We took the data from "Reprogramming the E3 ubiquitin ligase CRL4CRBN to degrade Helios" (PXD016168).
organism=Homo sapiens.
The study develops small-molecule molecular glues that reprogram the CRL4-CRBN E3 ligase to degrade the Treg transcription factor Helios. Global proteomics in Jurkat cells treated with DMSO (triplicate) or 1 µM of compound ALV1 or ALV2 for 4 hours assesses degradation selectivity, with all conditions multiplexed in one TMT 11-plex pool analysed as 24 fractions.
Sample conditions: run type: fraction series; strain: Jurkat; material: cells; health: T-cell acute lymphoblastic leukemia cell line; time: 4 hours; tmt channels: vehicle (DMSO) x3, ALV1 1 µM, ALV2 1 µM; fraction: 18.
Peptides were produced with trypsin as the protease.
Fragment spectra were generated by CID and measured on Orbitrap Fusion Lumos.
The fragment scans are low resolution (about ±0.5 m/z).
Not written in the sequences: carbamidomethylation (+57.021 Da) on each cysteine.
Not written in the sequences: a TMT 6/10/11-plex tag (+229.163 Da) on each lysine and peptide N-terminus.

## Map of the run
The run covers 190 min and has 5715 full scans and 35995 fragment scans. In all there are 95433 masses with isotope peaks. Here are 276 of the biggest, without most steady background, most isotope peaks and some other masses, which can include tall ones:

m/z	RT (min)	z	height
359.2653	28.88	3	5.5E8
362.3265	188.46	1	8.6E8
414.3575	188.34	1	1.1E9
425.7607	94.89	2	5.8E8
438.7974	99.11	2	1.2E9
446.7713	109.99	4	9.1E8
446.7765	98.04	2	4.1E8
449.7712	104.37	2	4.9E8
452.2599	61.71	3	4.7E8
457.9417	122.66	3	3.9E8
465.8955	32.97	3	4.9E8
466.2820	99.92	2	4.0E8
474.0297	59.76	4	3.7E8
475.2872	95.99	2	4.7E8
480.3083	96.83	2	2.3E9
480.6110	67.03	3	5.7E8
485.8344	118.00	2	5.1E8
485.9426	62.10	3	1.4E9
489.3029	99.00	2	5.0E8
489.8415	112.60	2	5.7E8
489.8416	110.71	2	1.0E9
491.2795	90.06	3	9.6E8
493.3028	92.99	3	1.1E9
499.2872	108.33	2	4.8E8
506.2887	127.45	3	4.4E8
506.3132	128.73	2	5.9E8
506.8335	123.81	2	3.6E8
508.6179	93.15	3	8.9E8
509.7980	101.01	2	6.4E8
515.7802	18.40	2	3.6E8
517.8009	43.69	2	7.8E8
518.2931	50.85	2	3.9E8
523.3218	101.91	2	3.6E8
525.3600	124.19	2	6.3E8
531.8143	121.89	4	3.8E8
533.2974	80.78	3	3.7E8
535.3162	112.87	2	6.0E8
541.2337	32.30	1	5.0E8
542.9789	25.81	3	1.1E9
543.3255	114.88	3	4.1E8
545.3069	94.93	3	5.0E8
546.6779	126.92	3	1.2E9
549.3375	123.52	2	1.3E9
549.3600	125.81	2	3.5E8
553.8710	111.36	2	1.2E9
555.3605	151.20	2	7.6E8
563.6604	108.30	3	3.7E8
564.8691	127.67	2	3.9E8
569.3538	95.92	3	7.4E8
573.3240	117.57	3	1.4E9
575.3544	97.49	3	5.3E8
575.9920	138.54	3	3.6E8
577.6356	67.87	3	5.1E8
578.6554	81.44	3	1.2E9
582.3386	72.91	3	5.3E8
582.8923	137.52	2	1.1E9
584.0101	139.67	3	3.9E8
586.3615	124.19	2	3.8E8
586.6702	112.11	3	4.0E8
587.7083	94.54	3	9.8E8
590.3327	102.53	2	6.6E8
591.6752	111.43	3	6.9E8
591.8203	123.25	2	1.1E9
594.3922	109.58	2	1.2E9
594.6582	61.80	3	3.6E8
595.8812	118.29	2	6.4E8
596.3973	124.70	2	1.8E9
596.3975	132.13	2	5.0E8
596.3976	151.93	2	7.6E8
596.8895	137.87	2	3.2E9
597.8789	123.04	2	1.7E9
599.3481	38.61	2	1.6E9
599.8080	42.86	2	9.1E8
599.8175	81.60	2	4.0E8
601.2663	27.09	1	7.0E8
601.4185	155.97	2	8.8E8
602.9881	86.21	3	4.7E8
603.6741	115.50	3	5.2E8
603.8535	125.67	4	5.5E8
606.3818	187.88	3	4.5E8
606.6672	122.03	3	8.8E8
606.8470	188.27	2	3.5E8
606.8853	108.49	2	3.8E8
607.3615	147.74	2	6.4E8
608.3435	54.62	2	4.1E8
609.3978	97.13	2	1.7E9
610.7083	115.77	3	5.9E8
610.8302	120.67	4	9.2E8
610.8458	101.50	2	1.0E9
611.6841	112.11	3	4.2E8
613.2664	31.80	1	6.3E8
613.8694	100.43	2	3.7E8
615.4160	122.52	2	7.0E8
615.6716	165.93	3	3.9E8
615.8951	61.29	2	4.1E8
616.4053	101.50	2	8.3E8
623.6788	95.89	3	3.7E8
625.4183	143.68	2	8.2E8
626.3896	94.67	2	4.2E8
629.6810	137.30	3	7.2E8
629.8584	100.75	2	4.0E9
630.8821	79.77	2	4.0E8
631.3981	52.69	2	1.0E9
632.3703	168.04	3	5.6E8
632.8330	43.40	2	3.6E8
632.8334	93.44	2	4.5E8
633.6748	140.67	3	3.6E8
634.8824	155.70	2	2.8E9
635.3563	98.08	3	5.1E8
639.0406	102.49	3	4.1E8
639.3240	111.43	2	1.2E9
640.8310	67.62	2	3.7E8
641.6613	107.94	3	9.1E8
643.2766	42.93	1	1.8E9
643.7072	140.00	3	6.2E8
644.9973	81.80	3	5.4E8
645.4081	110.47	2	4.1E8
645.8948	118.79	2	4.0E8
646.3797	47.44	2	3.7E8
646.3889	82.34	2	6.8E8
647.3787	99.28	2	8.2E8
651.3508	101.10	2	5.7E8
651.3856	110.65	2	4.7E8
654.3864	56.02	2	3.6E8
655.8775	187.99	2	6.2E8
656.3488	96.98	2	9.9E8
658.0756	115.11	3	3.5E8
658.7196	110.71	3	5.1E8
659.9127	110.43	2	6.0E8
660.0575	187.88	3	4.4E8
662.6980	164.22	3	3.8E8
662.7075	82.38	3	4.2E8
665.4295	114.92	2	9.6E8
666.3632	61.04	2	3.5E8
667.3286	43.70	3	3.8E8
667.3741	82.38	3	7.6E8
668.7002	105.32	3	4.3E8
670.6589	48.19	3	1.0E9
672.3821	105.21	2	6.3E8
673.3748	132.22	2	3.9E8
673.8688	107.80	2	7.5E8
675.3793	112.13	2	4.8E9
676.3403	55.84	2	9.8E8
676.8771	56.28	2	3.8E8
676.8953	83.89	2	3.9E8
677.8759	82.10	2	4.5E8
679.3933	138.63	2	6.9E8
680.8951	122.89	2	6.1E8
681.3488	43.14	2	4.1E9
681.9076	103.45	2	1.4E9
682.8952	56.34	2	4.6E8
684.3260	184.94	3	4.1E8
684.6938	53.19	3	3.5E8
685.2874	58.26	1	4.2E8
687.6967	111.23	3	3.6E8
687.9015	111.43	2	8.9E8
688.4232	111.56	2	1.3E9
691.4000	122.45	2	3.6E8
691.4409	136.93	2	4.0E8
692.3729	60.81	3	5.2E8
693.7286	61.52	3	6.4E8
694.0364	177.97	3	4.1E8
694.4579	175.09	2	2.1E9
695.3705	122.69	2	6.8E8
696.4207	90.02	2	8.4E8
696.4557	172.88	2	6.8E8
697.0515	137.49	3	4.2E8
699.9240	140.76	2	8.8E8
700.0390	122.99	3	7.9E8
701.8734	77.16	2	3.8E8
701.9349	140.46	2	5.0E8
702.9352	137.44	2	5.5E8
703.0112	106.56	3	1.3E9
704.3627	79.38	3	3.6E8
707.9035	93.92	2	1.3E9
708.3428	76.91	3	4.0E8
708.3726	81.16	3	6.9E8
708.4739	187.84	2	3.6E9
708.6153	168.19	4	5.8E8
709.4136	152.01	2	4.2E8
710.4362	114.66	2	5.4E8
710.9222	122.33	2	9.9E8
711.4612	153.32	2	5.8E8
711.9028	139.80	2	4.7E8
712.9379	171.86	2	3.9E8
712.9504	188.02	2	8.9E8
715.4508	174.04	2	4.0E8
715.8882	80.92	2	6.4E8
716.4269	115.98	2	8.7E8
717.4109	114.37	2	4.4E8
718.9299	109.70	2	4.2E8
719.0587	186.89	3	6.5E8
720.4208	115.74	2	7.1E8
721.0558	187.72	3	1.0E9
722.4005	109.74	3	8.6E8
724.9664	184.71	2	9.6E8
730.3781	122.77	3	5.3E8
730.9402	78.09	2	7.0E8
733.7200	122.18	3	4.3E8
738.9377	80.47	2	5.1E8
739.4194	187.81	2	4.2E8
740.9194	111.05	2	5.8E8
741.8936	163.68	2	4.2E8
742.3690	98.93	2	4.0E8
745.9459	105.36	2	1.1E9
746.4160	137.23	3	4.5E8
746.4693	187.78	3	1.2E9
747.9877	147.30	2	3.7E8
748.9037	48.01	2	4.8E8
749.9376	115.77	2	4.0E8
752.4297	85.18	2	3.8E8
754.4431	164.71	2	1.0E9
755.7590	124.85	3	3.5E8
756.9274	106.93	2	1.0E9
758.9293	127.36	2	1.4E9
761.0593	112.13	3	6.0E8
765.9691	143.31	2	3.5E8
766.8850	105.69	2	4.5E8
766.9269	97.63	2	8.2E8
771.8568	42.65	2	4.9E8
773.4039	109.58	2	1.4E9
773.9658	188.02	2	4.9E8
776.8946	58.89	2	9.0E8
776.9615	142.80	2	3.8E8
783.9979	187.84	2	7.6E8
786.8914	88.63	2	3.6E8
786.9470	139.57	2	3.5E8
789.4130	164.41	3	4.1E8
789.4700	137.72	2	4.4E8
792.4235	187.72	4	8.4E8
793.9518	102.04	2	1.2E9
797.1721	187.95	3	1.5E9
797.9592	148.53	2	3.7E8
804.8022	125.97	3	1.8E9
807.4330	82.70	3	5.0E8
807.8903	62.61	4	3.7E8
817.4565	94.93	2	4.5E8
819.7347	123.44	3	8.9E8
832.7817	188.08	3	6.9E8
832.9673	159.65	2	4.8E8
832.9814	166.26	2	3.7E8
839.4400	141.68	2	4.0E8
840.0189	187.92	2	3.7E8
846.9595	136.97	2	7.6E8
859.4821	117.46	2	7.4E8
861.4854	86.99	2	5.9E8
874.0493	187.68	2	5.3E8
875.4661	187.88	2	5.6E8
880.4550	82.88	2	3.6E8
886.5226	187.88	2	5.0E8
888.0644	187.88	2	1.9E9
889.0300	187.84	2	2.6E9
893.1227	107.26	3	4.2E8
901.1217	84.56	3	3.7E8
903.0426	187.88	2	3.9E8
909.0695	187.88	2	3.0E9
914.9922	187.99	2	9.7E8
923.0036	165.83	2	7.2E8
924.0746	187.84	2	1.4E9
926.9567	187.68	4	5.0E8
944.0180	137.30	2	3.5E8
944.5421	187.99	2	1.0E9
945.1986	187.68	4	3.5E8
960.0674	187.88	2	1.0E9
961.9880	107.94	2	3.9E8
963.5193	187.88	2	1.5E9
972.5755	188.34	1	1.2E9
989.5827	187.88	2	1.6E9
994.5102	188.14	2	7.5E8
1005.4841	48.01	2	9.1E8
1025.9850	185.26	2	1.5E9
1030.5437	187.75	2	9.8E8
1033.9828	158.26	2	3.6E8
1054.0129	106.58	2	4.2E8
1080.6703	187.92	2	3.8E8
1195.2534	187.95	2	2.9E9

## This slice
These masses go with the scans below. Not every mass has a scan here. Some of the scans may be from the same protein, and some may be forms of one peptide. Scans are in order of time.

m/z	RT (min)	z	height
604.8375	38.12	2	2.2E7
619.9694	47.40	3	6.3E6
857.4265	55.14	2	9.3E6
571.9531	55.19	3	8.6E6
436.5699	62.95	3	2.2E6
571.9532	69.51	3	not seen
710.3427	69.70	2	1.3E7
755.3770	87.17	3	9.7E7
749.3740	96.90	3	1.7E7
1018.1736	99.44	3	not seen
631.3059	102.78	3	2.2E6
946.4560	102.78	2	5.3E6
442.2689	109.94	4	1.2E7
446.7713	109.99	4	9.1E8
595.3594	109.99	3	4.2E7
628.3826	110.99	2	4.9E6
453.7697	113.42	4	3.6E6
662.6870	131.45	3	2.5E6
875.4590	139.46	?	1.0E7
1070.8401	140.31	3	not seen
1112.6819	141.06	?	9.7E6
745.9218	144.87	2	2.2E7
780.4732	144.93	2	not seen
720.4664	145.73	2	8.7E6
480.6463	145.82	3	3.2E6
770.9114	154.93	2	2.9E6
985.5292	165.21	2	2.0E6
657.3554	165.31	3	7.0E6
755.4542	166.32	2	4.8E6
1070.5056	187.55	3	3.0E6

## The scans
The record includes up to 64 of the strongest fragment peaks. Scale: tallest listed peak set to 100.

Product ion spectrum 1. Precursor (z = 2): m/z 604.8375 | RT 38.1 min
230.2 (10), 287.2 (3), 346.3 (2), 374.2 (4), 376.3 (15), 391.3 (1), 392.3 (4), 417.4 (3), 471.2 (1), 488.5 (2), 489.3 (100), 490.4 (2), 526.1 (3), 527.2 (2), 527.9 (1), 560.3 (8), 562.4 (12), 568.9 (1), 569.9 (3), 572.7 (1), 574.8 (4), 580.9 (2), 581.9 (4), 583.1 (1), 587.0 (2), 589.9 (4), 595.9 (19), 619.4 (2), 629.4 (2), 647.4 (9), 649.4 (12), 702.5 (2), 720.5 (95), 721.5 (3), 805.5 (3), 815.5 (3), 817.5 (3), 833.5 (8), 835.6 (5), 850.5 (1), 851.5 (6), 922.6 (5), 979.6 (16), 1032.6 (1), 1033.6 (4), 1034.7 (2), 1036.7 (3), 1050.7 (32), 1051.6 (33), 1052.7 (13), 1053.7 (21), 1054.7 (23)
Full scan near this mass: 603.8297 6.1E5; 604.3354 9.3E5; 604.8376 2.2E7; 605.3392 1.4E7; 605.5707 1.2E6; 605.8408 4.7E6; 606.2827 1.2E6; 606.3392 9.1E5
Annotation: 376.3 -> y1+ +K; 562.4 -> y2+ +W; 649.4 -> y3+ +S; 720.5 -> y4+ +A; 835.6 -> y5+ +D; 922.6 -> y6+ +S; 287.2 -> b1+ +G; 374.2 -> b2+ +S; 489.3 -> b3+ +D; 560.3 -> b4+ +A; 647.4 -> b5+ +S; 833.5 -> b6+ +W; 702.5 -> y4-H2O+; 817.5 -> y5-H2O+; 629.4 -> b5-H2O+; 815.5 -> b6-H2O+; 346.3 -> a2+; 805.5 -> a6+; 595.9 -> precursor-H2O++; 490.4 -> b3+ isotope; 721.5 -> y4+ isotope
Assignment: GSDASWK
Match confidence: secure

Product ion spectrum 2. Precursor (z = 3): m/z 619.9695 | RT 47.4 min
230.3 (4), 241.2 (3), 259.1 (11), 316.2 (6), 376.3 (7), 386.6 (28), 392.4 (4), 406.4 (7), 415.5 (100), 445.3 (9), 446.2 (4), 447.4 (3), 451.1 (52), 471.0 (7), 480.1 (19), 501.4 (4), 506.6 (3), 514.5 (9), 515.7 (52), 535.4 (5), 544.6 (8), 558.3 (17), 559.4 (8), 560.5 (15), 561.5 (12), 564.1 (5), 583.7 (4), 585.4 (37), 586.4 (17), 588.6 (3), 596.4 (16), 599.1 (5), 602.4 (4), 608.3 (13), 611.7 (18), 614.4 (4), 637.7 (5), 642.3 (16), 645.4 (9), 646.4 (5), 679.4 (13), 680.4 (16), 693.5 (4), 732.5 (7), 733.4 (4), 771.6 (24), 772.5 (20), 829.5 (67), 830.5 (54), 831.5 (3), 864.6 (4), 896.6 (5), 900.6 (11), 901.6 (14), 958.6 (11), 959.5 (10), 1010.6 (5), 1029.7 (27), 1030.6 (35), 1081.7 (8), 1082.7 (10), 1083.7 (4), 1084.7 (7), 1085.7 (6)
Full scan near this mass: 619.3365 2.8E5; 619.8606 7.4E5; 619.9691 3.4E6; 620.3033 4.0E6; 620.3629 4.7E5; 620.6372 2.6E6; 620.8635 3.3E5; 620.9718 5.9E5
Annotation: 501.4 -> y5+; 558.3 -> y6+ +G; 645.4 -> y7+ +S; 732.5 -> y8+ +S; 829.5 -> y9+ +P; 415.5 -> y9++; 958.6 -> y10+ +E; 480.1 -> y10++; 544.6 -> y11++ +E; 514.5 -> b4+; 585.4 -> b5+ +A; 771.6 -> b6+ +W; 900.6 -> b7+ +E; 451.1 -> b7++; 1029.7 -> b8+ +E; 515.7 -> b8++; 564.1 -> b9++ +P; 679.4 -> b12++ +SSG; 559.4 -> y6+ isotope; 586.4 -> b5+ isotope; 646.4 -> y7+ isotope; 733.4 -> y8+ isotope
Assignment: AAAAAWEEPSSGN[-17.0265]GTAR
Match confidence: favoured

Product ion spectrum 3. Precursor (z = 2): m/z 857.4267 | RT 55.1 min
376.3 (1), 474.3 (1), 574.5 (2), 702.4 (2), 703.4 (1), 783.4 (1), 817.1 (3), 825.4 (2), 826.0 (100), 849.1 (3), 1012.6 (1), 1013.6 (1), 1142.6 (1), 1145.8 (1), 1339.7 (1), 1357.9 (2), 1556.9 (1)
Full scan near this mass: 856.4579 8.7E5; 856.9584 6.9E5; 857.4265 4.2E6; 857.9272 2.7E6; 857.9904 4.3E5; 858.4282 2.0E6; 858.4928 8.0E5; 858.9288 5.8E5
Annotation: 376.3 -> y1+ +K; 474.3 -> b2+ +DE; 702.4 -> b4+ +VE
Assignment: DEVESLM[+15.9949]CEK
Match confidence: probable

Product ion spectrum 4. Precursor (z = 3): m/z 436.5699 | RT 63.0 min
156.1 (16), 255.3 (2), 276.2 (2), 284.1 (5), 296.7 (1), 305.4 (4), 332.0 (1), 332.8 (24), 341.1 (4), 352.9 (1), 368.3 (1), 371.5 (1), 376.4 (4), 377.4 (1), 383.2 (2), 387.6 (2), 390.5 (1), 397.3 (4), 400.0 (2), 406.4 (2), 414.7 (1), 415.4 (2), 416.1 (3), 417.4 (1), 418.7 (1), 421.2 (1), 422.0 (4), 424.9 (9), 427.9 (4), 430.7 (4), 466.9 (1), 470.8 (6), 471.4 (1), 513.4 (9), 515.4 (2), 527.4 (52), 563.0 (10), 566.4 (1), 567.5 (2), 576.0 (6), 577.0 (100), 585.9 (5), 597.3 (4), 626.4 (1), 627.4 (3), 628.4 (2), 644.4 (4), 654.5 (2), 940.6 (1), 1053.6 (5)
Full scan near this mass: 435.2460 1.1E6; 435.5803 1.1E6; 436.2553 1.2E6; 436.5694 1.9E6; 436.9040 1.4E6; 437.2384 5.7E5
Annotation: 156.1 -> y1+ +H; 255.3 -> y2+ +V; 644.4 -> y5+ +EFL; 332.8 -> b3++ +RYD; 397.3 -> b4++ +E; 470.8 -> b5++ +F; 1053.6 -> b6+ +L; 527.4 -> b6++; 577.0 -> b7++ +V; 430.7 -> precursor-H2O+++
Assignment: RYDEFLVH
Match confidence: secure

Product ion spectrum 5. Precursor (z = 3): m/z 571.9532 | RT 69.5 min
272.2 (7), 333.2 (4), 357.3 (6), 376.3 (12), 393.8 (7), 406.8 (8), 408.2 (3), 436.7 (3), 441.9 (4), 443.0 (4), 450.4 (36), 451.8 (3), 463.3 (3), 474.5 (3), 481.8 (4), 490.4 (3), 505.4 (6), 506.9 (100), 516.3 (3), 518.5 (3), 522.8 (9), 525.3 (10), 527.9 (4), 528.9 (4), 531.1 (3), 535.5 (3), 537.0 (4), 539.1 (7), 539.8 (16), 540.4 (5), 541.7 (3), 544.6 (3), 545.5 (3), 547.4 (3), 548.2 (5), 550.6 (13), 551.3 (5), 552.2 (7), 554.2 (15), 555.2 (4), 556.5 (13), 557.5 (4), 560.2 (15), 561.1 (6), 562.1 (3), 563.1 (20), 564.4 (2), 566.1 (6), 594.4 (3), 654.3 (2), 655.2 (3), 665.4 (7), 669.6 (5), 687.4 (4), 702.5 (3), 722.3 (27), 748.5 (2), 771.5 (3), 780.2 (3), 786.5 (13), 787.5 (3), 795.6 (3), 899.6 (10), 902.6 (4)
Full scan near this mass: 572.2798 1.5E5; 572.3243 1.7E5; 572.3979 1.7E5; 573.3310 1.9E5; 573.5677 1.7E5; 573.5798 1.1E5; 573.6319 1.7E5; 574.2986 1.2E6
Annotation: 376.3 -> y1+ +K; 505.4 -> y2+ +E; 665.4 -> y3+ +C; 506.9 -> y6++ +SLM[+15.9949]; 702.5 -> b4+; 902.6 -> b6+ +SL; 525.3 -> b7++ +M[+15.9949]
Assignment: DEVESLM[+15.9949]CEK
Match confidence: secure

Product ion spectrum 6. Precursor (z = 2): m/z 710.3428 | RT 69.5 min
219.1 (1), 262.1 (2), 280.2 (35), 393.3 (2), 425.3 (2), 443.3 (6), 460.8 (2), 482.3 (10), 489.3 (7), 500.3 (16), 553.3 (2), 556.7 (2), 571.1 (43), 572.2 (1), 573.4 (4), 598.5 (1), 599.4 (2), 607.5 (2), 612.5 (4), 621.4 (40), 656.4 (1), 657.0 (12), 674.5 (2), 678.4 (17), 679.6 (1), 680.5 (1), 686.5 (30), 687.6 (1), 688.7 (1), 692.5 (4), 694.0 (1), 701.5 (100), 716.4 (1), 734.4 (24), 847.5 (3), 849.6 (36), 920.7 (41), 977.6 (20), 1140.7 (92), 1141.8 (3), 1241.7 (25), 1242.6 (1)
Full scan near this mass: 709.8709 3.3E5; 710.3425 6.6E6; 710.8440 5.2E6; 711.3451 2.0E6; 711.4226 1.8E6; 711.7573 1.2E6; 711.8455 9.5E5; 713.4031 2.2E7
Annotation: 280.2 -> y2+ +TC; 443.3 -> y3+ +Y; 500.3 -> y4+ +G; 571.1 -> y5+ +A; 734.4 -> y6+ +Y; 847.5 -> y7+ +I; 573.4 -> b4+; 686.5 -> b5+ +I; 849.6 -> b6+ +Y; 920.7 -> b7+ +A; 977.6 -> b8+ +G; 1140.7 -> b9+ +Y; 1241.7 -> b10+ +T; 425.3 -> y3-H2O+; 482.3 -> y4-H2O+; 553.3 -> y5-H2O+; 701.5 -> precursor-H2O++; 572.2 -> y5+ isotope; 687.6 -> b5+ isotope; 1141.8 -> b9+ isotope; 1242.6 -> b10+ isotope
Assignment: GASQIYAGYTC
Match confidence: secure

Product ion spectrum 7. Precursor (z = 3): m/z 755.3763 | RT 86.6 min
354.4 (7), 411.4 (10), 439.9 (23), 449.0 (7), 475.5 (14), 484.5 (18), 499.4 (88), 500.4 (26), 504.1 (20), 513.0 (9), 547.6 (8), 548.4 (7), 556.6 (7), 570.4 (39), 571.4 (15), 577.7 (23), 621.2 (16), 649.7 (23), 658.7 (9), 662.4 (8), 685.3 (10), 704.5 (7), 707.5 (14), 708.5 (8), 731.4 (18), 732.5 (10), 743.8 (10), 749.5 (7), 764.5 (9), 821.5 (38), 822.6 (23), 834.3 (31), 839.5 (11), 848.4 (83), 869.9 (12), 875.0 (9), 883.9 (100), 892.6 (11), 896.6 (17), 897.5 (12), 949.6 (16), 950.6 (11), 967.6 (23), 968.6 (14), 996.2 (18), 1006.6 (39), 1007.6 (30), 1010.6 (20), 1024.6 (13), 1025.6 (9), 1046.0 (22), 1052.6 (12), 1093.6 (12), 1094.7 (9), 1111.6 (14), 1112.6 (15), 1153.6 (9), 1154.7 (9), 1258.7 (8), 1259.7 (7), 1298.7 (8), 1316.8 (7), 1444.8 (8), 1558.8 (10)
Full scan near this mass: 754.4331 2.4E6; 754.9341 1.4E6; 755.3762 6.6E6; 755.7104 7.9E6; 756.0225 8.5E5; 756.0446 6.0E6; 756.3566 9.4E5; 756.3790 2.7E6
Annotation: 499.4 -> y5+; 570.4 -> y6+ +A; 707.5 -> y7+ +H; 354.4 -> y7++; 764.5 -> y8+ +G; 821.5 -> y9+ +G; 411.4 -> y9++; 892.6 -> y10+ +A; 949.6 -> y11+ +G; 475.5 -> y11++; 1006.6 -> y12+ +G; 504.1 -> y12++; 1153.6 -> y13+ +F; 577.7 -> y13++; 685.3 -> y16++ +AGS; 662.4 -> b5+; 896.6 -> b7+ +SF; 449.0 -> b7++; 967.6 -> b8+ +A; 484.5 -> b8++; 1024.6 -> b9+ +G; 513.0 -> b9++; 1111.6 -> b10+ +S; 1258.7 -> b11+ +F; 658.7 -> b12++ +G; 848.4 -> b17++; 883.9 -> b18++ +A; 731.4 -> b6-H2O+; 1093.6 -> b10-H2O+; 1298.7 -> b12-NH3+; 621.2 -> y14++ or b11-H2O++; 649.7 -> y15++ or b12-H2O++; 500.4 -> y5+ isotope; 571.4 -> y6+ isotope; 708.5 -> y7+ isotope; 732.5 -> b6-H2O+ isotope; 822.6 -> y9+ isotope; 897.5 -> b7+ isotope; 968.6 -> b8+ isotope; 1007.6 -> y12+ isotope; 1025.6 -> b9+ isotope; 1094.7 -> b10-H2O+ isotope; 1259.7 -> b11+ isotope
Assignment: GNFGGSFAGSFGGAGGHAPGVAR
Match confidence: secure

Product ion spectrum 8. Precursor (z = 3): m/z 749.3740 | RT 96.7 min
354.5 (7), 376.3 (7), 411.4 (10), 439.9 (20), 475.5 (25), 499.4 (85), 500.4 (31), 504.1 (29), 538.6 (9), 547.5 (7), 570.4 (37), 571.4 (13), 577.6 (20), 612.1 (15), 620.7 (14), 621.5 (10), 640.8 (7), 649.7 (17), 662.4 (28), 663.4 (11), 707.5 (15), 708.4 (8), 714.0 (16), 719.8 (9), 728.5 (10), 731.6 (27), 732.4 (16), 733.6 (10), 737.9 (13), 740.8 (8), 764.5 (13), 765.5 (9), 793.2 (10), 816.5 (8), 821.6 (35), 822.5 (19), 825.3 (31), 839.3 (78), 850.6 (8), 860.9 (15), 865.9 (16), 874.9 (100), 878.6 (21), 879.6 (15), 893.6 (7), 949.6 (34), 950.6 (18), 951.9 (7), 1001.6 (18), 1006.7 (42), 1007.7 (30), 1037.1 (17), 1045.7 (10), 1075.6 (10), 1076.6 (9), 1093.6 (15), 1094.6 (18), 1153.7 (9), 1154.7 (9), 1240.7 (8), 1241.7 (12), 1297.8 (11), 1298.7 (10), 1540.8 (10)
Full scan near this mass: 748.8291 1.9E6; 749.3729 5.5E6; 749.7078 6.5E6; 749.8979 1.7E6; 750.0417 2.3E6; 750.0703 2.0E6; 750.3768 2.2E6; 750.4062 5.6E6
Annotation: 499.4 -> y5+; 570.4 -> y6+ +A; 707.5 -> y7+ +H; 354.5 -> y7++; 764.5 -> y8+ +G; 411.4 -> y9++ +G; 949.6 -> y11+ +GA; 475.5 -> y11++; 1006.7 -> y12+ +G; 504.1 -> y12++; 1153.7 -> y13+ +F; 577.6 -> y13++; 793.2 -> y18++; 662.4 -> b5+; 1093.6 -> b10+; 547.5 -> b10++; 1240.7 -> b11+ +F; 1297.8 -> b12+ +G; 649.7 -> b12++; 839.3 -> b17++; 874.9 -> b18++ +A; 951.9 -> b20++ +PG; 878.6 -> b7-H2O+; 1075.6 -> b10-H2O+; 612.1 -> y14++ or b11-H2O++; 821.6 -> y9+ or y19++; 500.4 -> y5+ isotope; 571.4 -> y6+ isotope; 663.4 -> b5+ isotope; 708.4 -> y7+ isotope; 879.6 -> b7-H2O+ isotope; 1007.7 -> y12+ isotope; 1298.7 -> b12+ isotope
Assignment: GNFGGSFAGS[-18.0106]FGGAGGHAPGVAR
Match confidence: uncertain
Not ruled out: GNFGGS[-18.0106]FAGSFGGAGGHAPGVAR [uncertain]
Localization is not certain.

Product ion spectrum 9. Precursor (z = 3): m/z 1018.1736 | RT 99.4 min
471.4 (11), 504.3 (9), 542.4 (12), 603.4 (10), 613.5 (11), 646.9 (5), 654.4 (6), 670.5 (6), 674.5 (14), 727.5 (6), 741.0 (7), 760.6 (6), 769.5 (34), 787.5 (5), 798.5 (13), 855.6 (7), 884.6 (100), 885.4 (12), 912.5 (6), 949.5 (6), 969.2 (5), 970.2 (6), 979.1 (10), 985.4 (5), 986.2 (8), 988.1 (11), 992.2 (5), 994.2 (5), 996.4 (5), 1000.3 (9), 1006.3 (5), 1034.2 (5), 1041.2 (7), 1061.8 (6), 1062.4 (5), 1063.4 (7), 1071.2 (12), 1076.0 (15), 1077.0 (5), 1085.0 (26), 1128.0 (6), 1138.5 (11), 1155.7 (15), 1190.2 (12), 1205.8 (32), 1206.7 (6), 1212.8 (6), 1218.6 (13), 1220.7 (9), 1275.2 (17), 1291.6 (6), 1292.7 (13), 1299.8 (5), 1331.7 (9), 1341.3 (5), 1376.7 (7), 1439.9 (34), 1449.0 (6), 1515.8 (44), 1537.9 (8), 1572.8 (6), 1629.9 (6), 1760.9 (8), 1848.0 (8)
Annotation: 504.3 -> y4+; 674.5 -> y6+ +GI; 787.5 -> y7+ +L; 884.6 -> y8+ +P; 1205.8 -> y11+ +PSH; 603.4 -> y11++; 1292.7 -> y12+ +S; 646.9 -> y12++; 741.0 -> y14++ +GM; 1537.9 -> y15+ +G; 949.5 -> y19++; 1071.2 -> y22++ +GGE; 1128.0 -> y24++ +GG; 1220.7 -> y27++ +GGA; 1291.6 -> y29++ +AA; 1341.3 -> y30++ +V; 1376.7 -> y31++ +A; 471.4 -> b3+ +AAV; 542.4 -> b4+ +A; 613.5 -> b5+ +A; 670.5 -> b6+ +G; 727.5 -> b7+ +G; 798.5 -> b8+ +A; 855.6 -> b9+ +G; 1155.7 -> b13+; 1212.8 -> b14+ +G; 1299.8 -> b15+ +S; 1515.8 -> b17+ +TD; 1572.8 -> b18+ +G; 1629.9 -> b19+ +G; 1760.9 -> b20+ +M; 1848.0 -> b21+ +S; 1085.0 -> b24++ +PSH; 1190.2 -> b26++ +PL; 1218.6 -> b27++ +G; 1275.2 -> b28++ +I; 1331.7 -> b29++ +L; 1439.9 -> b31++ +TD; 1076.0 -> b24-H2O++; 769.5 -> y15++ or y7-H2O+; 885.4 -> y8+ isotope; 1206.7 -> y11+ isotope
Assignment: AAVAAGGAGGGGEGSTDGGMSPSHPLGILTDR
Match confidence: secure

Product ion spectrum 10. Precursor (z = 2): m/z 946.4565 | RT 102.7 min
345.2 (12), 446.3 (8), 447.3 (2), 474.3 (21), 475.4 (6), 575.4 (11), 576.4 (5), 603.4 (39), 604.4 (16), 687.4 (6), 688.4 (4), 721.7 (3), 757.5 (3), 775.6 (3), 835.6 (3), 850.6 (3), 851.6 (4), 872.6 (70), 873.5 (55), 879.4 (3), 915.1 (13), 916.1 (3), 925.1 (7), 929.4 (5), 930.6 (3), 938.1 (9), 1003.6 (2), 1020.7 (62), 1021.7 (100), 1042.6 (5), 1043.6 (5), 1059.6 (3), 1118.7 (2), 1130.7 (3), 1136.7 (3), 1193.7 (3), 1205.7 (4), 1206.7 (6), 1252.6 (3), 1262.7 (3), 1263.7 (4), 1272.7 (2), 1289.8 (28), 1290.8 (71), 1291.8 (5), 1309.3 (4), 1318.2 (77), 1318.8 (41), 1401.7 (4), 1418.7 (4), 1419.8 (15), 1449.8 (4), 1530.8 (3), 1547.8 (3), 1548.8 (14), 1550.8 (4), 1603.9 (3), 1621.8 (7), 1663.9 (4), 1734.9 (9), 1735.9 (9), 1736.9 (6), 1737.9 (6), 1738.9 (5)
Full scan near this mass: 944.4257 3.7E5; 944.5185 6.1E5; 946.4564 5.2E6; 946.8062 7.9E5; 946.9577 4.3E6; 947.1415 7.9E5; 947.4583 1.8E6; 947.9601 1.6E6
Annotation: 687.4 -> y6+; 850.6 -> y7+ +Y; 1020.7 -> y9+ +GL; 1289.8 -> y12+ +PGD; 1418.7 -> y13+ +E; 1547.8 -> y14+ +E; 345.2 -> b1+ +D; 474.3 -> b2+ +E; 603.4 -> b3+ +E; 757.5 -> b5+ +PG; 872.6 -> b6+ +D; 1042.6 -> b8+ +GL; 1205.7 -> b9+ +Y; 1262.7 -> b10+ +G; 1003.6 -> y9-NH3+; 1118.7 -> y10-NH3+; 1272.7 -> y12-NH3+; 1401.7 -> y13-NH3+; 1530.8 -> y14-NH3+; 446.3 -> a2+; 575.4 -> a3+; 475.4 -> b2+ isotope; 604.4 -> b3+ isotope; 688.4 -> y6+ isotope
Assignment: DEEPGDGLYGWTAPR
Match confidence: secure

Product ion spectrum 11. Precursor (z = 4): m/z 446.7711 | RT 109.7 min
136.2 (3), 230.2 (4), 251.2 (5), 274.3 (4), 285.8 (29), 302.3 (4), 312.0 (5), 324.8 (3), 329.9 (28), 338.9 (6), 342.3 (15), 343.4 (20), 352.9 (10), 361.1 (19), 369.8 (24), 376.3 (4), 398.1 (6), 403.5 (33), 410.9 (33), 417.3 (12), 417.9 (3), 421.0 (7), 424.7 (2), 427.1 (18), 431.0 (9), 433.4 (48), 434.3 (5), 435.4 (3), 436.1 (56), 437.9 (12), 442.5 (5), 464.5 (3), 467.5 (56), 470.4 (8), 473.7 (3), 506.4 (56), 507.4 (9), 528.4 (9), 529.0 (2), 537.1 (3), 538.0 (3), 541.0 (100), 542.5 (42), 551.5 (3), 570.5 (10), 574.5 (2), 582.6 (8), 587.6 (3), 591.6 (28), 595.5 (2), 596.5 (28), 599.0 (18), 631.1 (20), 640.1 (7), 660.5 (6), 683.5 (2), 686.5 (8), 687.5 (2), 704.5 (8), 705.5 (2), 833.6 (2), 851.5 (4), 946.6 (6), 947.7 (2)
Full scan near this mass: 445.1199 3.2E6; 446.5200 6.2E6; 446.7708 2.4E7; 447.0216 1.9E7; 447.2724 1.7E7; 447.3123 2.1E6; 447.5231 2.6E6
Annotation: 376.3 -> y1+ +K; 433.4 -> y2+ +G; 570.5 -> y3+ +H; 285.8 -> y3++; 683.5 -> y4+ +L; 342.3 -> y4++; 410.9 -> y5++ +H; 467.5 -> y6++ +L; 541.0 -> y7++ +F; 361.1 -> y7+++; 591.6 -> y8++ +T; 640.1 -> y9++ +P; 343.4 -> b1+ +I; 506.4 -> b2+ +Y; 704.5 -> b4+ +PT; 352.9 -> b4++; 851.5 -> b5+ +F; 551.5 -> b7++ +LH; 631.1 -> y9-H2O++; 686.5 -> b4-H2O+; 417.3 -> b5-H2O++; 946.6 -> b6-H2O+; 542.5 -> b7-H2O++; 599.0 -> b8-H2O++; 136.2 -> Imm-Y; 434.3 -> y2+ isotope; 507.4 -> b2+ isotope; 687.5 -> b4-H2O+ isotope; 705.5 -> b4+ isotope; 947.7 -> b6-H2O+ isotope
Assignment: IYPTFLHLHGK
Match confidence: secure

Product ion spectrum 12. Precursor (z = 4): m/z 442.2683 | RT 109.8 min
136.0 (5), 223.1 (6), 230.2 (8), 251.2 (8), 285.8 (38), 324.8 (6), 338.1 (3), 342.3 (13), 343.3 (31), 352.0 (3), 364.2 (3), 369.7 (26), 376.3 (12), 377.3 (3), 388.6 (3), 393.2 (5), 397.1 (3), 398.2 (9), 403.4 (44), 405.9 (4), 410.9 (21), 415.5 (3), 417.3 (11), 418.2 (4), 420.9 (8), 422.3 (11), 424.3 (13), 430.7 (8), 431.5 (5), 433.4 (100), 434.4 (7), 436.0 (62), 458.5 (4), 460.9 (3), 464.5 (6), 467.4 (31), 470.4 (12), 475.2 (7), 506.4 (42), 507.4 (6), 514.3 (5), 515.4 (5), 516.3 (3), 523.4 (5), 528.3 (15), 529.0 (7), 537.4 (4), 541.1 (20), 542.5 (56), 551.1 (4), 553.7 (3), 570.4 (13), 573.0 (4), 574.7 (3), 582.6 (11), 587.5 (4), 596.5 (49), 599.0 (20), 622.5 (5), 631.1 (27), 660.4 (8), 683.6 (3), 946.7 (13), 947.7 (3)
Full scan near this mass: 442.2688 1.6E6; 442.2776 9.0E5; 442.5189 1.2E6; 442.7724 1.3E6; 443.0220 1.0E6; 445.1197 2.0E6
Compared with scan 11, the neutral mass is about 18.01 Da lighter. Shared peaks include that scan's y2+, y3+, y3++, y4+, y4++, y5++, y6++ and y7++. Shifted by that mass, divided by the ion's charge: scan 11's b7++ to 542.5, y8++ to 582.6, y9++ to 631.1.
Annotation: 376.3 -> y1+ +K; 433.4 -> y2+ +G; 570.4 -> y3+ +H; 285.8 -> y3++; 683.6 -> y4+ +L; 342.3 -> y4++; 410.9 -> y5++ +H; 467.4 -> y6++ +L; 541.1 -> y7++ +F; 582.6 -> y8++ +T[-18.0106]; 631.1 -> y9++ +P; 343.3 -> b1+ +I; 506.4 -> b2+ +Y; 417.3 -> b5++ +PT[-18.0106]F; 946.7 -> b6+ +L; 542.5 -> b7++ +H; 599.0 -> b8++ +L; 377.3 -> y1+ isotope; 434.4 -> y2+ isotope; 507.4 -> b2+ isotope; 947.7 -> b6+ isotope
Assignment: IYPT[-18.0106]FLHLHGK
Match confidence: probable

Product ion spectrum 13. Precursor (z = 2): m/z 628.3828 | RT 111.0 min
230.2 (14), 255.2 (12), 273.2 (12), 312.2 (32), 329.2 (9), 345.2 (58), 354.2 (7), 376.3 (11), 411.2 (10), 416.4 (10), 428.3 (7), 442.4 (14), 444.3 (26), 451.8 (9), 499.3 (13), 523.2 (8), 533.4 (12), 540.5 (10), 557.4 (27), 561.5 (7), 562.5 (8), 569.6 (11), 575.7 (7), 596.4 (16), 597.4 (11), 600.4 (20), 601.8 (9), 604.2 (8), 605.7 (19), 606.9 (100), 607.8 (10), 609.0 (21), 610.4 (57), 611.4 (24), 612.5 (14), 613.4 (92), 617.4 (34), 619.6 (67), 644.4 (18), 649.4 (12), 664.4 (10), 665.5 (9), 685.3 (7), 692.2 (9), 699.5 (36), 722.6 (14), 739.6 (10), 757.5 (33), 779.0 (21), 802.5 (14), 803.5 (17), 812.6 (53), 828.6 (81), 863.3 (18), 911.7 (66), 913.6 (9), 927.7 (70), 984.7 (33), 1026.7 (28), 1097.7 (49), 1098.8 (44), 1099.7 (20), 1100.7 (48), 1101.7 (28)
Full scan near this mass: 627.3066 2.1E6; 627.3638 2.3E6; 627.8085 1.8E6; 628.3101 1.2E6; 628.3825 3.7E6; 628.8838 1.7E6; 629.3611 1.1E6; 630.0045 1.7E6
Annotation: 329.2 -> y3+ +GPR; 428.3 -> y4+ +V; 499.3 -> y5+ +A; 612.5 -> y6+ +L; 699.5 -> y7+ +S; 812.6 -> y8+ +L; 911.7 -> y9+ +V; 345.2 -> b1+ +D; 444.3 -> b2+ +V; 557.4 -> b3+ +L; 644.4 -> b4+ +S; 757.5 -> b5+ +L; 828.6 -> b6+ +A; 927.7 -> b7+ +V; 984.7 -> b8+ +G; 255.2 -> y2-NH3+; 739.6 -> b5-H2O+; 416.4 -> a2+; 619.6 -> precursor-H2O++
Assignment: DVLSLAVGPR
Match confidence: secure

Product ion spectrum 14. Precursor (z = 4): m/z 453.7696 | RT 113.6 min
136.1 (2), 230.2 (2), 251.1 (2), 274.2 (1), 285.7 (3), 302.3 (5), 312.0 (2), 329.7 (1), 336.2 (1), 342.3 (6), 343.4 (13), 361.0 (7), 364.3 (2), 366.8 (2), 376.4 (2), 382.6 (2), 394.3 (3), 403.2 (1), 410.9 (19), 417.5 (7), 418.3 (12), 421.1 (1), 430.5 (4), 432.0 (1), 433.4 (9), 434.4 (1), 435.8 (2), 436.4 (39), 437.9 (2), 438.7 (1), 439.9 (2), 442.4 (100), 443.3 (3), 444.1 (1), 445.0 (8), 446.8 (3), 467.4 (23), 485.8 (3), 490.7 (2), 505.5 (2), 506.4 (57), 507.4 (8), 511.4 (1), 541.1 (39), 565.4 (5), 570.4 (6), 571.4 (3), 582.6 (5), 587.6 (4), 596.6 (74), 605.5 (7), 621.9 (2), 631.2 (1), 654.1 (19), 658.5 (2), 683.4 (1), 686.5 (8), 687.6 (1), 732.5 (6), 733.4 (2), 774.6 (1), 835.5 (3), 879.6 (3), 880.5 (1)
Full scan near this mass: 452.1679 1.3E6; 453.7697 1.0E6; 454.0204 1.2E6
Compared with scan 11, the neutral mass is about 27.99 Da heavier. The peaks in common include scan 11's b1+, b2+, y2+, y3+, y4++, y5++, y6++ and y7++. Moved by the same mass, divided by the ion's charge: that scan's b4+ to 732.5, b5+ to 879.6, b7++ to 565.4, y8++ to 605.5, y9++ to 654.1.
Annotation: 433.4 -> y2+ +GK; 570.4 -> y3+ +H; 342.3 -> y4++ +L; 410.9 -> y5++ +H; 467.4 -> y6++ +L; 541.1 -> y7++ +F; 605.5 -> y8++ +T[+27.9949]; 654.1 -> y9++ +P; 436.4 -> y9+++; 343.4 -> b1+ +I; 506.4 -> b2+ +Y; 732.5 -> b4+ +PT[+27.9949]; 879.6 -> b5+ +F; 565.4 -> b7++ +LH; 621.9 -> b8++ +L; 596.6 -> y8-H2O++; 434.4 -> y2+ isotope; 507.4 -> b2+ isotope; 571.4 -> y3+ isotope; 733.4 -> b4+ isotope; 880.5 -> b5+ isotope
Assignment: IYPT[+27.9949]FLHLHGK
Match confidence: probable

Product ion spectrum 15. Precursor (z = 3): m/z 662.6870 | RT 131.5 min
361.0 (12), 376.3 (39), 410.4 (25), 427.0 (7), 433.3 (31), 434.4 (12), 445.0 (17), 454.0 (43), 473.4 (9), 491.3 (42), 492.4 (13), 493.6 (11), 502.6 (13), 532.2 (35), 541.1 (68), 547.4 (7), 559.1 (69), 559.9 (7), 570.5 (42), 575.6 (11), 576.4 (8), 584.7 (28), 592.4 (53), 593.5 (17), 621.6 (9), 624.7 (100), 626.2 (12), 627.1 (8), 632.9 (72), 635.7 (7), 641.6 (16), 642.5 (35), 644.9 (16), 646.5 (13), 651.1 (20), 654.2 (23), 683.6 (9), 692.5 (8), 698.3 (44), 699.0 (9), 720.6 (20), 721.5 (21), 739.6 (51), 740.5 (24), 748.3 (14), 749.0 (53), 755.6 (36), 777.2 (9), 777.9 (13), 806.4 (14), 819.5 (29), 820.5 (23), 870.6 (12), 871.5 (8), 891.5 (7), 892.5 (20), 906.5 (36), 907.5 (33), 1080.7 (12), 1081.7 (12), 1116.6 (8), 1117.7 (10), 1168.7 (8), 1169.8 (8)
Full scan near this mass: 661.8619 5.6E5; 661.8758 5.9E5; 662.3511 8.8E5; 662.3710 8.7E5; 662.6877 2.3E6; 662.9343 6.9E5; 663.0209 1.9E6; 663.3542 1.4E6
Annotation: 376.3 -> y1+ +K; 491.3 -> y2+ +D; 592.4 -> y3+ +T; 739.6 -> y4+ +F; 870.6 -> y5+ +M; 1080.7 -> y7+ +PL; 541.1 -> y7++; 584.7 -> y8++ +S; 819.5 -> b6+; 906.5 -> b7+ +S; 454.0 -> b7++; 502.6 -> b8++ +P; 1116.6 -> b9+ +L; 559.1 -> b9++; 624.7 -> b10++ +M; 473.4 -> y2-H2O+; 721.5 -> y4-H2O+; 445.0 -> b7-H2O++; 692.5 -> a5+; 698.3 -> y10++ or b11++; 492.4 -> y2+ isotope; 593.5 -> y3+ isotope; 740.5 -> y4+ isotope; 871.5 -> y5+ isotope
Assignment: GSAM[+15.9949]QVSPLMFTDK
Match confidence: secure

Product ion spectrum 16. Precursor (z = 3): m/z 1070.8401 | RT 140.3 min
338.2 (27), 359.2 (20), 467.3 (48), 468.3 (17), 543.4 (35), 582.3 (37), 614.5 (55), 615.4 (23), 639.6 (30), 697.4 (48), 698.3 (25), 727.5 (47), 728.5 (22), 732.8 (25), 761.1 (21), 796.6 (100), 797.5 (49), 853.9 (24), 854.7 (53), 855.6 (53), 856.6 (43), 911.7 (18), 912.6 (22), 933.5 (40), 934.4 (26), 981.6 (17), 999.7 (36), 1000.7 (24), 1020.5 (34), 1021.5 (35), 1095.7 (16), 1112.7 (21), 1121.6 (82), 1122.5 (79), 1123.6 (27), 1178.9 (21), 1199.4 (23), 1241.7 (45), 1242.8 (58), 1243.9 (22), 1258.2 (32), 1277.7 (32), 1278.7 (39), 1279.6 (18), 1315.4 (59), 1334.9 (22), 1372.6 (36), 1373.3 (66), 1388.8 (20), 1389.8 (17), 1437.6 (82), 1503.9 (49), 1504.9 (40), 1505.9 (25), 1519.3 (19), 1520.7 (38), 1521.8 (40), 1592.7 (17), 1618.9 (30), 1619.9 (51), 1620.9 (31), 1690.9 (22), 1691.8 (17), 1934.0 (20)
Annotation: 338.2 -> y2+ +YR; 467.3 -> y3+ +E; 582.3 -> y4+ +D; 697.4 -> y5+ +D; 933.5 -> y7+ +HV; 1020.5 -> y8+ +S; 1121.6 -> y9+ +T; 1277.7 -> y11+ +GV; 639.6 -> y11++; 1520.7 -> y14+ +GGE; 761.1 -> y14++; 796.6 -> y15++ +A; 853.9 -> y16++ +D; 911.7 -> y17++ +D; 359.2 -> b1+ +E; 543.4 -> b3+ +AL; 614.5 -> b4+ +A; 727.5 -> b5+ +L; 855.6 -> b6+ +Q; 912.6 -> b7+ +G; 999.7 -> b8+ +S; 1112.7 -> b9+ +L; 1241.7 -> b10+ +E; 1388.8 -> b11+ +F; 1503.9 -> b12+ +D; 1618.9 -> b13+ +D; 1372.6 -> b25++; 981.6 -> b8-H2O+; 1095.7 -> b20++ or b9-NH3+; 468.3 -> y3+ isotope; 615.4 -> b4+ isotope; 698.3 -> y5+ isotope; 728.5 -> b5+ isotope; 934.4 -> y7+ isotope; 1000.7 -> b8+ isotope; 1389.8 -> b11+ isotope; 1504.9 -> b12+ isotope; 1521.8 -> y14+ isotope
Assignment: EALALQGSLEFDDAGGEGVTSHVDDEYR via the M+1 peak
Match confidence: outside chance

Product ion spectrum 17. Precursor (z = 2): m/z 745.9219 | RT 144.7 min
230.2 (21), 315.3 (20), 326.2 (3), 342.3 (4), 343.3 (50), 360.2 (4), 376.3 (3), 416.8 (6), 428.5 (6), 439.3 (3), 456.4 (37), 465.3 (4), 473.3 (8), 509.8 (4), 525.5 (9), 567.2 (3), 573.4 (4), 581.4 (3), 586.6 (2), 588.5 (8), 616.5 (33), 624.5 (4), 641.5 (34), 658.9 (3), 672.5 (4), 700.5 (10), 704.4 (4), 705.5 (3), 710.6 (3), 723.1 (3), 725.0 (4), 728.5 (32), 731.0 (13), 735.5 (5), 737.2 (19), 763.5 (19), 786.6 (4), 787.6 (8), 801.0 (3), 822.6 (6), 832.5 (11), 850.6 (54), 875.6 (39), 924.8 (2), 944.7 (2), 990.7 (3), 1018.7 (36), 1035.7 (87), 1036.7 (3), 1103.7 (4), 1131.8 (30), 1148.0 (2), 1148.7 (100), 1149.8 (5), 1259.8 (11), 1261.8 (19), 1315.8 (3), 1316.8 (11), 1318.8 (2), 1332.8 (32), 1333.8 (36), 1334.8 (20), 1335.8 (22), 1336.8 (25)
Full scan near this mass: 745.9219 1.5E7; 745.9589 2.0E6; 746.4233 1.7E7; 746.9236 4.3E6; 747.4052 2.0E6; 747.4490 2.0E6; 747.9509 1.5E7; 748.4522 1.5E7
Annotation: 360.2 -> y3+ +QGR; 473.3 -> y4+ +L; 641.5 -> y6+ +PA; 728.5 -> y7+ +S; 875.6 -> y8+ +F; 1035.7 -> y9+ +C; 1148.7 -> y10+ +L; 343.3 -> b1+ +L; 456.4 -> b2+ +L; 616.5 -> b3+ +C; 763.5 -> b4+ +F; 850.6 -> b5+ +S; 1018.7 -> b7+ +PA; 1131.8 -> b8+ +L; 1259.8 -> b9+ +Q; 1316.8 -> b10+ +G; 342.3 -> y3-H2O+; 624.5 -> y6-NH3+; 710.6 -> y7-H2O+; 832.5 -> b5-H2O+; 315.3 -> a1+; 428.5 -> a2+; 588.5 -> a3+; 735.5 -> a4+; 822.6 -> a5+; 990.7 -> a7+; 1103.7 -> a8+; 737.2 -> precursor-H2O++; 1036.7 -> y9+ isotope; 1149.8 -> y10+ isotope
Assignment: LLCFSPALQGR
Match confidence: secure

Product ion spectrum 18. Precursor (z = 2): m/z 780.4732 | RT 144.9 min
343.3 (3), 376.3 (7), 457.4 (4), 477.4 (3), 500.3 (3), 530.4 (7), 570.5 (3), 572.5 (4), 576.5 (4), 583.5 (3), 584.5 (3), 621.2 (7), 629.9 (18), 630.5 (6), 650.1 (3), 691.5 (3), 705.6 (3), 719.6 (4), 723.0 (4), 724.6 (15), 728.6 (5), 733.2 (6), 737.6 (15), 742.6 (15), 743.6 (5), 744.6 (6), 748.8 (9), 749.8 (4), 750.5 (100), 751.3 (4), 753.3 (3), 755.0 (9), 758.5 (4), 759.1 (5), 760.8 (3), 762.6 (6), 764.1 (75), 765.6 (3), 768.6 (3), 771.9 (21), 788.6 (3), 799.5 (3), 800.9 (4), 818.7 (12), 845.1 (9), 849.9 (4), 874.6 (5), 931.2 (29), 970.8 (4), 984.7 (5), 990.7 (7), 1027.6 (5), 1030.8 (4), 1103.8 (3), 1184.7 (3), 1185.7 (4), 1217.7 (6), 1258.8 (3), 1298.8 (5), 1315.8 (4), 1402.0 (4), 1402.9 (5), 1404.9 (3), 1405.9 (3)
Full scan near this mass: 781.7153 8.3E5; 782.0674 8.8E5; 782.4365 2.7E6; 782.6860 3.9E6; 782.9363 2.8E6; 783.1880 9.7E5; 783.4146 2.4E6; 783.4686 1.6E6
Annotation: 376.3 -> y1+ +K; 477.4 -> y2+ +T; 576.5 -> y3+ +V; 705.6 -> y4+ +Q[+0.9840]; 818.7 -> y5+ +L; 990.7 -> y7+ +GD; 1103.8 -> y8+ +I; 1217.7 -> y9+ +N; 343.3 -> b1+ +L; 457.4 -> b2+ +N; 570.5 -> b3+ +I; 742.6 -> b5+ +GD; 984.7 -> b7+ +LQ[+0.9840]; 1184.7 -> b9+ +VT; 724.6 -> b5-H2O+; 771.9 -> precursor-H2O++; 743.6 -> b5+ isotope
Assignment: LNIGDLQ[+0.9840]VTK
Match confidence: secure

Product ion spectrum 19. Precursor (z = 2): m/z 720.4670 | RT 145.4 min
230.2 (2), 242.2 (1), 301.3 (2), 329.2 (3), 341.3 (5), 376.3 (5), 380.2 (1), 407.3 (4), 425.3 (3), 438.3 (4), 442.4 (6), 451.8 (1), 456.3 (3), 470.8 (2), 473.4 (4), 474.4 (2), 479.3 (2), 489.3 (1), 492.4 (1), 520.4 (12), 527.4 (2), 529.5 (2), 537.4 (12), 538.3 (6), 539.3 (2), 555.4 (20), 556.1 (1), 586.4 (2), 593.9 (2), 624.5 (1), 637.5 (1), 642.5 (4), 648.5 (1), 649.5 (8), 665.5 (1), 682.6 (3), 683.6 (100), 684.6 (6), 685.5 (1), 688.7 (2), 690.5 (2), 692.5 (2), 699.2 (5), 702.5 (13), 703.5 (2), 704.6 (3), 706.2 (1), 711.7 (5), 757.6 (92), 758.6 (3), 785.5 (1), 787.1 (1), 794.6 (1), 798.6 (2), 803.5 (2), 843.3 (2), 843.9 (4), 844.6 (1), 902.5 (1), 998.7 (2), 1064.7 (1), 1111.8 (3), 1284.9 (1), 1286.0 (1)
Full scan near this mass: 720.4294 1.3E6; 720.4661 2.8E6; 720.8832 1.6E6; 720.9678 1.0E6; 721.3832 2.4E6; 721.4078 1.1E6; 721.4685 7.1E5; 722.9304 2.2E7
Annotation: 376.3 -> y1+ +K; 586.4 -> y3+ +PI; 683.6 -> y4+ +P; 456.3 -> y6++ +LD; 998.7 -> y7+ +S; 1111.8 -> y8+ +I; 329.2 -> b1+ +V; 442.4 -> b2+ +I; 529.5 -> b3+ +S; 642.5 -> b4+ +L; 757.6 -> b5+ +D; 1064.7 -> b8+ +PPI; 711.7 -> precursor-H2O++; 684.6 -> y4+ isotope; 758.6 -> b5+ isotope
Assignment: VISLDPPIK
Match confidence: secure

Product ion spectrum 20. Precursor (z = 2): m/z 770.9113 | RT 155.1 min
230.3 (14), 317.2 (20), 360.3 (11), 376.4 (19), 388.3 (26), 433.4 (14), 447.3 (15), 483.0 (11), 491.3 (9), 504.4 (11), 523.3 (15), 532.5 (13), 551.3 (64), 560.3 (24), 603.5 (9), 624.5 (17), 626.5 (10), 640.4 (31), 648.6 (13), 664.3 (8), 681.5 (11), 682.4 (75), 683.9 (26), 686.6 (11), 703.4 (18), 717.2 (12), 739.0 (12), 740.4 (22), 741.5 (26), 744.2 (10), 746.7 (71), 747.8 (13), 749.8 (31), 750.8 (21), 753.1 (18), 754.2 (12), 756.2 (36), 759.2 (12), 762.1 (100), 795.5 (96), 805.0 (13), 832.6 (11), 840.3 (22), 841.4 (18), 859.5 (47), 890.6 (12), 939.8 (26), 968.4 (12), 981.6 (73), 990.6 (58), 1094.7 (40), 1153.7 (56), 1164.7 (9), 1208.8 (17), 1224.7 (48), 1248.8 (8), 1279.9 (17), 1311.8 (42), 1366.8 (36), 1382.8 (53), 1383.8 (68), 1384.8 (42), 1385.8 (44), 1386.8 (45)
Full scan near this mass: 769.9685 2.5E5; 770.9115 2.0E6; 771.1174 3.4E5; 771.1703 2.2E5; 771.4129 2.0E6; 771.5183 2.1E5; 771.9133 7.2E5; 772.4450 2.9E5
Annotation: 447.3 -> y4+; 560.3 -> y5+ +L; 859.5 -> y7+ +LW; 990.6 -> y8+ +M; 1153.7 -> y9+ +Y; 1224.7 -> y10+ +A; 317.2 -> b1+ +S; 388.3 -> b2+ +A; 551.3 -> b3+ +Y; 682.4 -> b4+ +M; 795.5 -> b5+ +L; 981.6 -> b6+ +W; 1094.7 -> b7+ +L; 1208.8 -> b8+ +N; 1279.9 -> b9+ +A; 1366.8 -> b10+ +S; 360.3 -> a2+; 523.3 -> a3+; 762.1 -> precursor-H2O++
Assignment: SAYMLWLNASR
Match confidence: secure

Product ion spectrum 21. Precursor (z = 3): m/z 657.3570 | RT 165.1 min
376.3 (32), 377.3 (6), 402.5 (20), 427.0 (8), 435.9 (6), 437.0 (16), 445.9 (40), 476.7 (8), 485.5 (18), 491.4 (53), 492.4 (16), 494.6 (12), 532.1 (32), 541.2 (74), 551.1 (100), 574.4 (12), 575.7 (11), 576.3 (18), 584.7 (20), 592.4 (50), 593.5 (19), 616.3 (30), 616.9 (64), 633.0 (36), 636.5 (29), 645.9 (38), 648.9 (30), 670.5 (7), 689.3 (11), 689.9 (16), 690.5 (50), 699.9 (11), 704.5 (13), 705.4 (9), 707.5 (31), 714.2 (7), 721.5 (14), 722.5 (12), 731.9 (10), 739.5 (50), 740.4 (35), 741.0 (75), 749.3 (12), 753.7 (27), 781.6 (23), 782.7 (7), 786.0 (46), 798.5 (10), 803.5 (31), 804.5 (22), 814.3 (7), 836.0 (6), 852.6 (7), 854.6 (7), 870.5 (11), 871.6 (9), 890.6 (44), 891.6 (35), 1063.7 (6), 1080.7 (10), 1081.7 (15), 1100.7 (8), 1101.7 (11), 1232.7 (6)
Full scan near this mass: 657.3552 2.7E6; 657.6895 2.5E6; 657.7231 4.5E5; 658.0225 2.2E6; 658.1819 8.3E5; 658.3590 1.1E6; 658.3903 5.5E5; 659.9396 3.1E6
Against scan 15, the neutral mass is about 15.99 Da lighter. Shared peaks include scan 15's y1+, y2+, y3+, y4+, y5+, y7+, y7++ and y8++. Shifted by that mass, divided by the ion's charge: scan 15's b6+ to 803.5, b7+ to 890.6, b7++ to 445.9, b8++ to 494.6, b9+ to 1100.7.
Annotation: 376.3 -> y1+ +K; 491.4 -> y2+ +D; 592.4 -> y3+ +T; 739.5 -> y4+ +F; 870.5 -> y5+ +M; 435.9 -> y5++; 1080.7 -> y7+ +PL; 541.2 -> y7++; 584.7 -> y8++ +S; 576.3 -> b4+; 704.5 -> b5+ +Q; 803.5 -> b6+ +V; 402.5 -> b6++; 890.6 -> b7+ +S; 445.9 -> b7++; 494.6 -> b8++ +P; 1100.7 -> b9+ +L; 551.1 -> b9++; 616.3 -> b10++ +M; 689.9 -> b11++ +F; 574.4 -> y3-H2O+; 721.5 -> y4-H2O+; 852.6 -> y5-H2O+; 1063.7 -> y7-NH3+; 437.0 -> b7-H2O++; 485.5 -> b8-H2O++; 377.3 -> y1+ isotope; 492.4 -> y2+ isotope; 593.5 -> y3+ isotope
Assignment: GSAMQVSPLMFTDK
Match confidence: secure

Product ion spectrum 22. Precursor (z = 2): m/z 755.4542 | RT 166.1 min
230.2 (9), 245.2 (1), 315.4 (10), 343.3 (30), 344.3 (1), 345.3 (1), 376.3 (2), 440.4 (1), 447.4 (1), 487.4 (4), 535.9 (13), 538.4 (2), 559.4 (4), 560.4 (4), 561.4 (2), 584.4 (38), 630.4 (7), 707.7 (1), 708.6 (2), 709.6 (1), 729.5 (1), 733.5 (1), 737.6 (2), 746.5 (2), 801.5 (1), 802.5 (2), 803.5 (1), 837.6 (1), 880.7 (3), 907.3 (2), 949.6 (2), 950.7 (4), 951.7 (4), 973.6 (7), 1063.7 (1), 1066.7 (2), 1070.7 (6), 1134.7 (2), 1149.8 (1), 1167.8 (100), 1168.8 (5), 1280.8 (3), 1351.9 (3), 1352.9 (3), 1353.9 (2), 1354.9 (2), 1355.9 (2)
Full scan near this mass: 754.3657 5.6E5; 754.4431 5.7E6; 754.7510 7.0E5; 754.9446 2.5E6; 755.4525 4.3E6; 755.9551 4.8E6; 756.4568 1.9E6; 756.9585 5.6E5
Annotation: 630.4 -> y6+; 973.6 -> y9+ +PFV; 487.4 -> y9++; 1070.7 -> y10+ +P; 535.9 -> y10++; 1167.8 -> y11+ +P; 584.4 -> y11++; 343.3 -> b1+ +L; 440.4 -> b2+ +P; 880.7 -> b6+; 1149.8 -> y11-H2O+; 315.4 -> a1+; 949.6 -> a7+; 746.5 -> precursor-H2O++; 1168.8 -> y11+ isotope
Assignment: LPPPFVPTLSGR
Match confidence: probable

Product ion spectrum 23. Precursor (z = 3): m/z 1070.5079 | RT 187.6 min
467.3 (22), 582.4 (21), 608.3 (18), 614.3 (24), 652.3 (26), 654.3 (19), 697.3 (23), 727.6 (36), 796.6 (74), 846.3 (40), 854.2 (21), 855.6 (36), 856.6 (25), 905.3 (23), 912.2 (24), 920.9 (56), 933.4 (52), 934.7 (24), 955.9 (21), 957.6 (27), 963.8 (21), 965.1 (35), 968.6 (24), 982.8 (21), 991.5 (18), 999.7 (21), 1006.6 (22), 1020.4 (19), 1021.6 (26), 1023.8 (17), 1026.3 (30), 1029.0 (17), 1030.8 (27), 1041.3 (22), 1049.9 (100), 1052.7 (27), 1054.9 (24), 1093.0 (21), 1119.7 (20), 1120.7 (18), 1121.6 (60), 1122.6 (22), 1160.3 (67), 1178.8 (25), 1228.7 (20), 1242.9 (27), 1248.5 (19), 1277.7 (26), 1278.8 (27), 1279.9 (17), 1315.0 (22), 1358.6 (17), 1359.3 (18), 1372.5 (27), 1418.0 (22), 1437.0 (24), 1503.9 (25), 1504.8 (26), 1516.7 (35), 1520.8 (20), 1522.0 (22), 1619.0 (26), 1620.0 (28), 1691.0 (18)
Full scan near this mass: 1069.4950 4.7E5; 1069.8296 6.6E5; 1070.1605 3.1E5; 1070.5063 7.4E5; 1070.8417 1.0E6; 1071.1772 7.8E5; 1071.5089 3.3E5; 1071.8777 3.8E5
Annotation: 467.3 -> y3+ +EYR; 582.4 -> y4+ +D; 697.3 -> y5+ +D; 933.4 -> y7+ +HV; 1020.4 -> y8+ +S; 1121.6 -> y9+ +T; 1277.7 -> y11+ +GV; 1520.8 -> y14+ +GGE; 796.6 -> y15++ +A; 854.2 -> y16++ +D; 608.3 -> y17+++ +D; 1049.9 -> y19++ +EF; 727.6 -> b5+; 855.6 -> b6+ +Q; 999.7 -> b8+ +GS; 1503.9 -> b12+; 1619.0 -> b13+ +D; 1315.0 -> b24++; 1372.5 -> b25++ +D; 1437.0 -> b26++ +E; 856.6 -> b6+ isotope; 1122.6 -> y9+ isotope; 1504.8 -> b12+ isotope; 1522.0 -> y14+ isotope; 1620.0 -> b13+ isotope
Assignment: EALALQGSLEFDDAGGEGVTSHVDDEYR
Match confidence: secure

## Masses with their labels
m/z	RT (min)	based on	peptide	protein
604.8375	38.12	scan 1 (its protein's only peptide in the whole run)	GSDASWK	NAF1 (rests on one peptide)
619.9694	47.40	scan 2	AAAAAWEEPSSGN[-17.0265]GTAR (uncertain)	RCC2, if the peptide is right
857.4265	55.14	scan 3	DEVESLM[+15.9949]CEK	PKN1
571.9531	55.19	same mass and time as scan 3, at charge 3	DEVESLM[+15.9949]CEK	PKN1
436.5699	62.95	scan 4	RYDEFLVH	GPATCH1
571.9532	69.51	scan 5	DEVESLM[+15.9949]CEK	PKN1
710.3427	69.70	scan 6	GASQIYAGYTC	RCC2
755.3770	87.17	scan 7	GNFGGSFAGSFGGAGGHAPGVAR	HNRNPM
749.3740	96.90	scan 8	GNFGGSFAGS[-18.0106]FGGAGGHAPGVAR (site uncertain)	HNRNPM
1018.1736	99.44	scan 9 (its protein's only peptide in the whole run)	AAVAAGGAGGGGEGSTDGGMSPSHPLGILTDR	PPP1R3F (rests on one peptide)
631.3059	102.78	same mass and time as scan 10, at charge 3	DEEPGDGLYGWTAPR	GPATCH1
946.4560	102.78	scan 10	DEEPGDGLYGWTAPR	GPATCH1
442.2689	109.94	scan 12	IYPT[-18.0106]FLHLHGK	SSRP1
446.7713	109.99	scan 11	IYPTFLHLHGK	SSRP1
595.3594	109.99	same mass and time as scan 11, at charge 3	IYPTFLHLHGK	SSRP1
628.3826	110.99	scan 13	DVLSLAVGPR	CDAN1
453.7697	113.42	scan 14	IYPT[+27.9949]FLHLHGK	SSRP1
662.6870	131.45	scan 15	GSAM[+15.9949]QVSPLMFTDK	LRBA
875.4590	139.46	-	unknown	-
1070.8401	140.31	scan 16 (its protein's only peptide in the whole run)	EALALQGSLEFDDAGGEGVTSHVDDEYR via the M+1 peak (only a guess)	IMP4, if the peptide is right (rests on one peptide)
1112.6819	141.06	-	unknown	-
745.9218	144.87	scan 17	LLCFSPALQGR	CDAN1
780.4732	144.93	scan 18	LNIGDLQ[+0.9840]VTK	PSMD13
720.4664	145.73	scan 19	VISLDPPIK	SSRP1
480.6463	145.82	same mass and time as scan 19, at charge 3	VISLDPPIK	SSRP1
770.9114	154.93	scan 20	SAYMLWLNASR	SSRP1
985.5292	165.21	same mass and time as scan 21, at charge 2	GSAMQVSPLMFTDK	LRBA
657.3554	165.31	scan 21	GSAMQVSPLMFTDK	LRBA
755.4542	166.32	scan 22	LPPPFVPTLSGR	PKN1
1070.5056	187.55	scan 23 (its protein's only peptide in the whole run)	EALALQGSLEFDDAGGEGVTSHVDDEYR	IMP4 (rests on one peptide)

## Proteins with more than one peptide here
- Scans 3, 5 and 22: 2 peptides of Serine/threonine-protein kinase N1 (PKN1, Q16512). These scans cover residues 655-664 and 887-898 of its 942 residues.
- Scans 4 and 10: 2 peptides of G patch domain-containing protein 1 (GPATCH1, Q9BRR8). These scans cover residues 313-327 and 515-522 of its 931 residues.
- Scans 11, 12, 14, 19 and 20: 3 peptides of FACT complex subunit SSRP1 (SSRP1, Q08945). These scans cover residues 218-228, 256-264 and 552-562 of its 709 residues.
- Scans 13 and 17: 2 peptides of Codanin-1 (CDAN1, Q8IWY9). These scans cover residues 398-408 and 1033-1042 of its 1227 residues.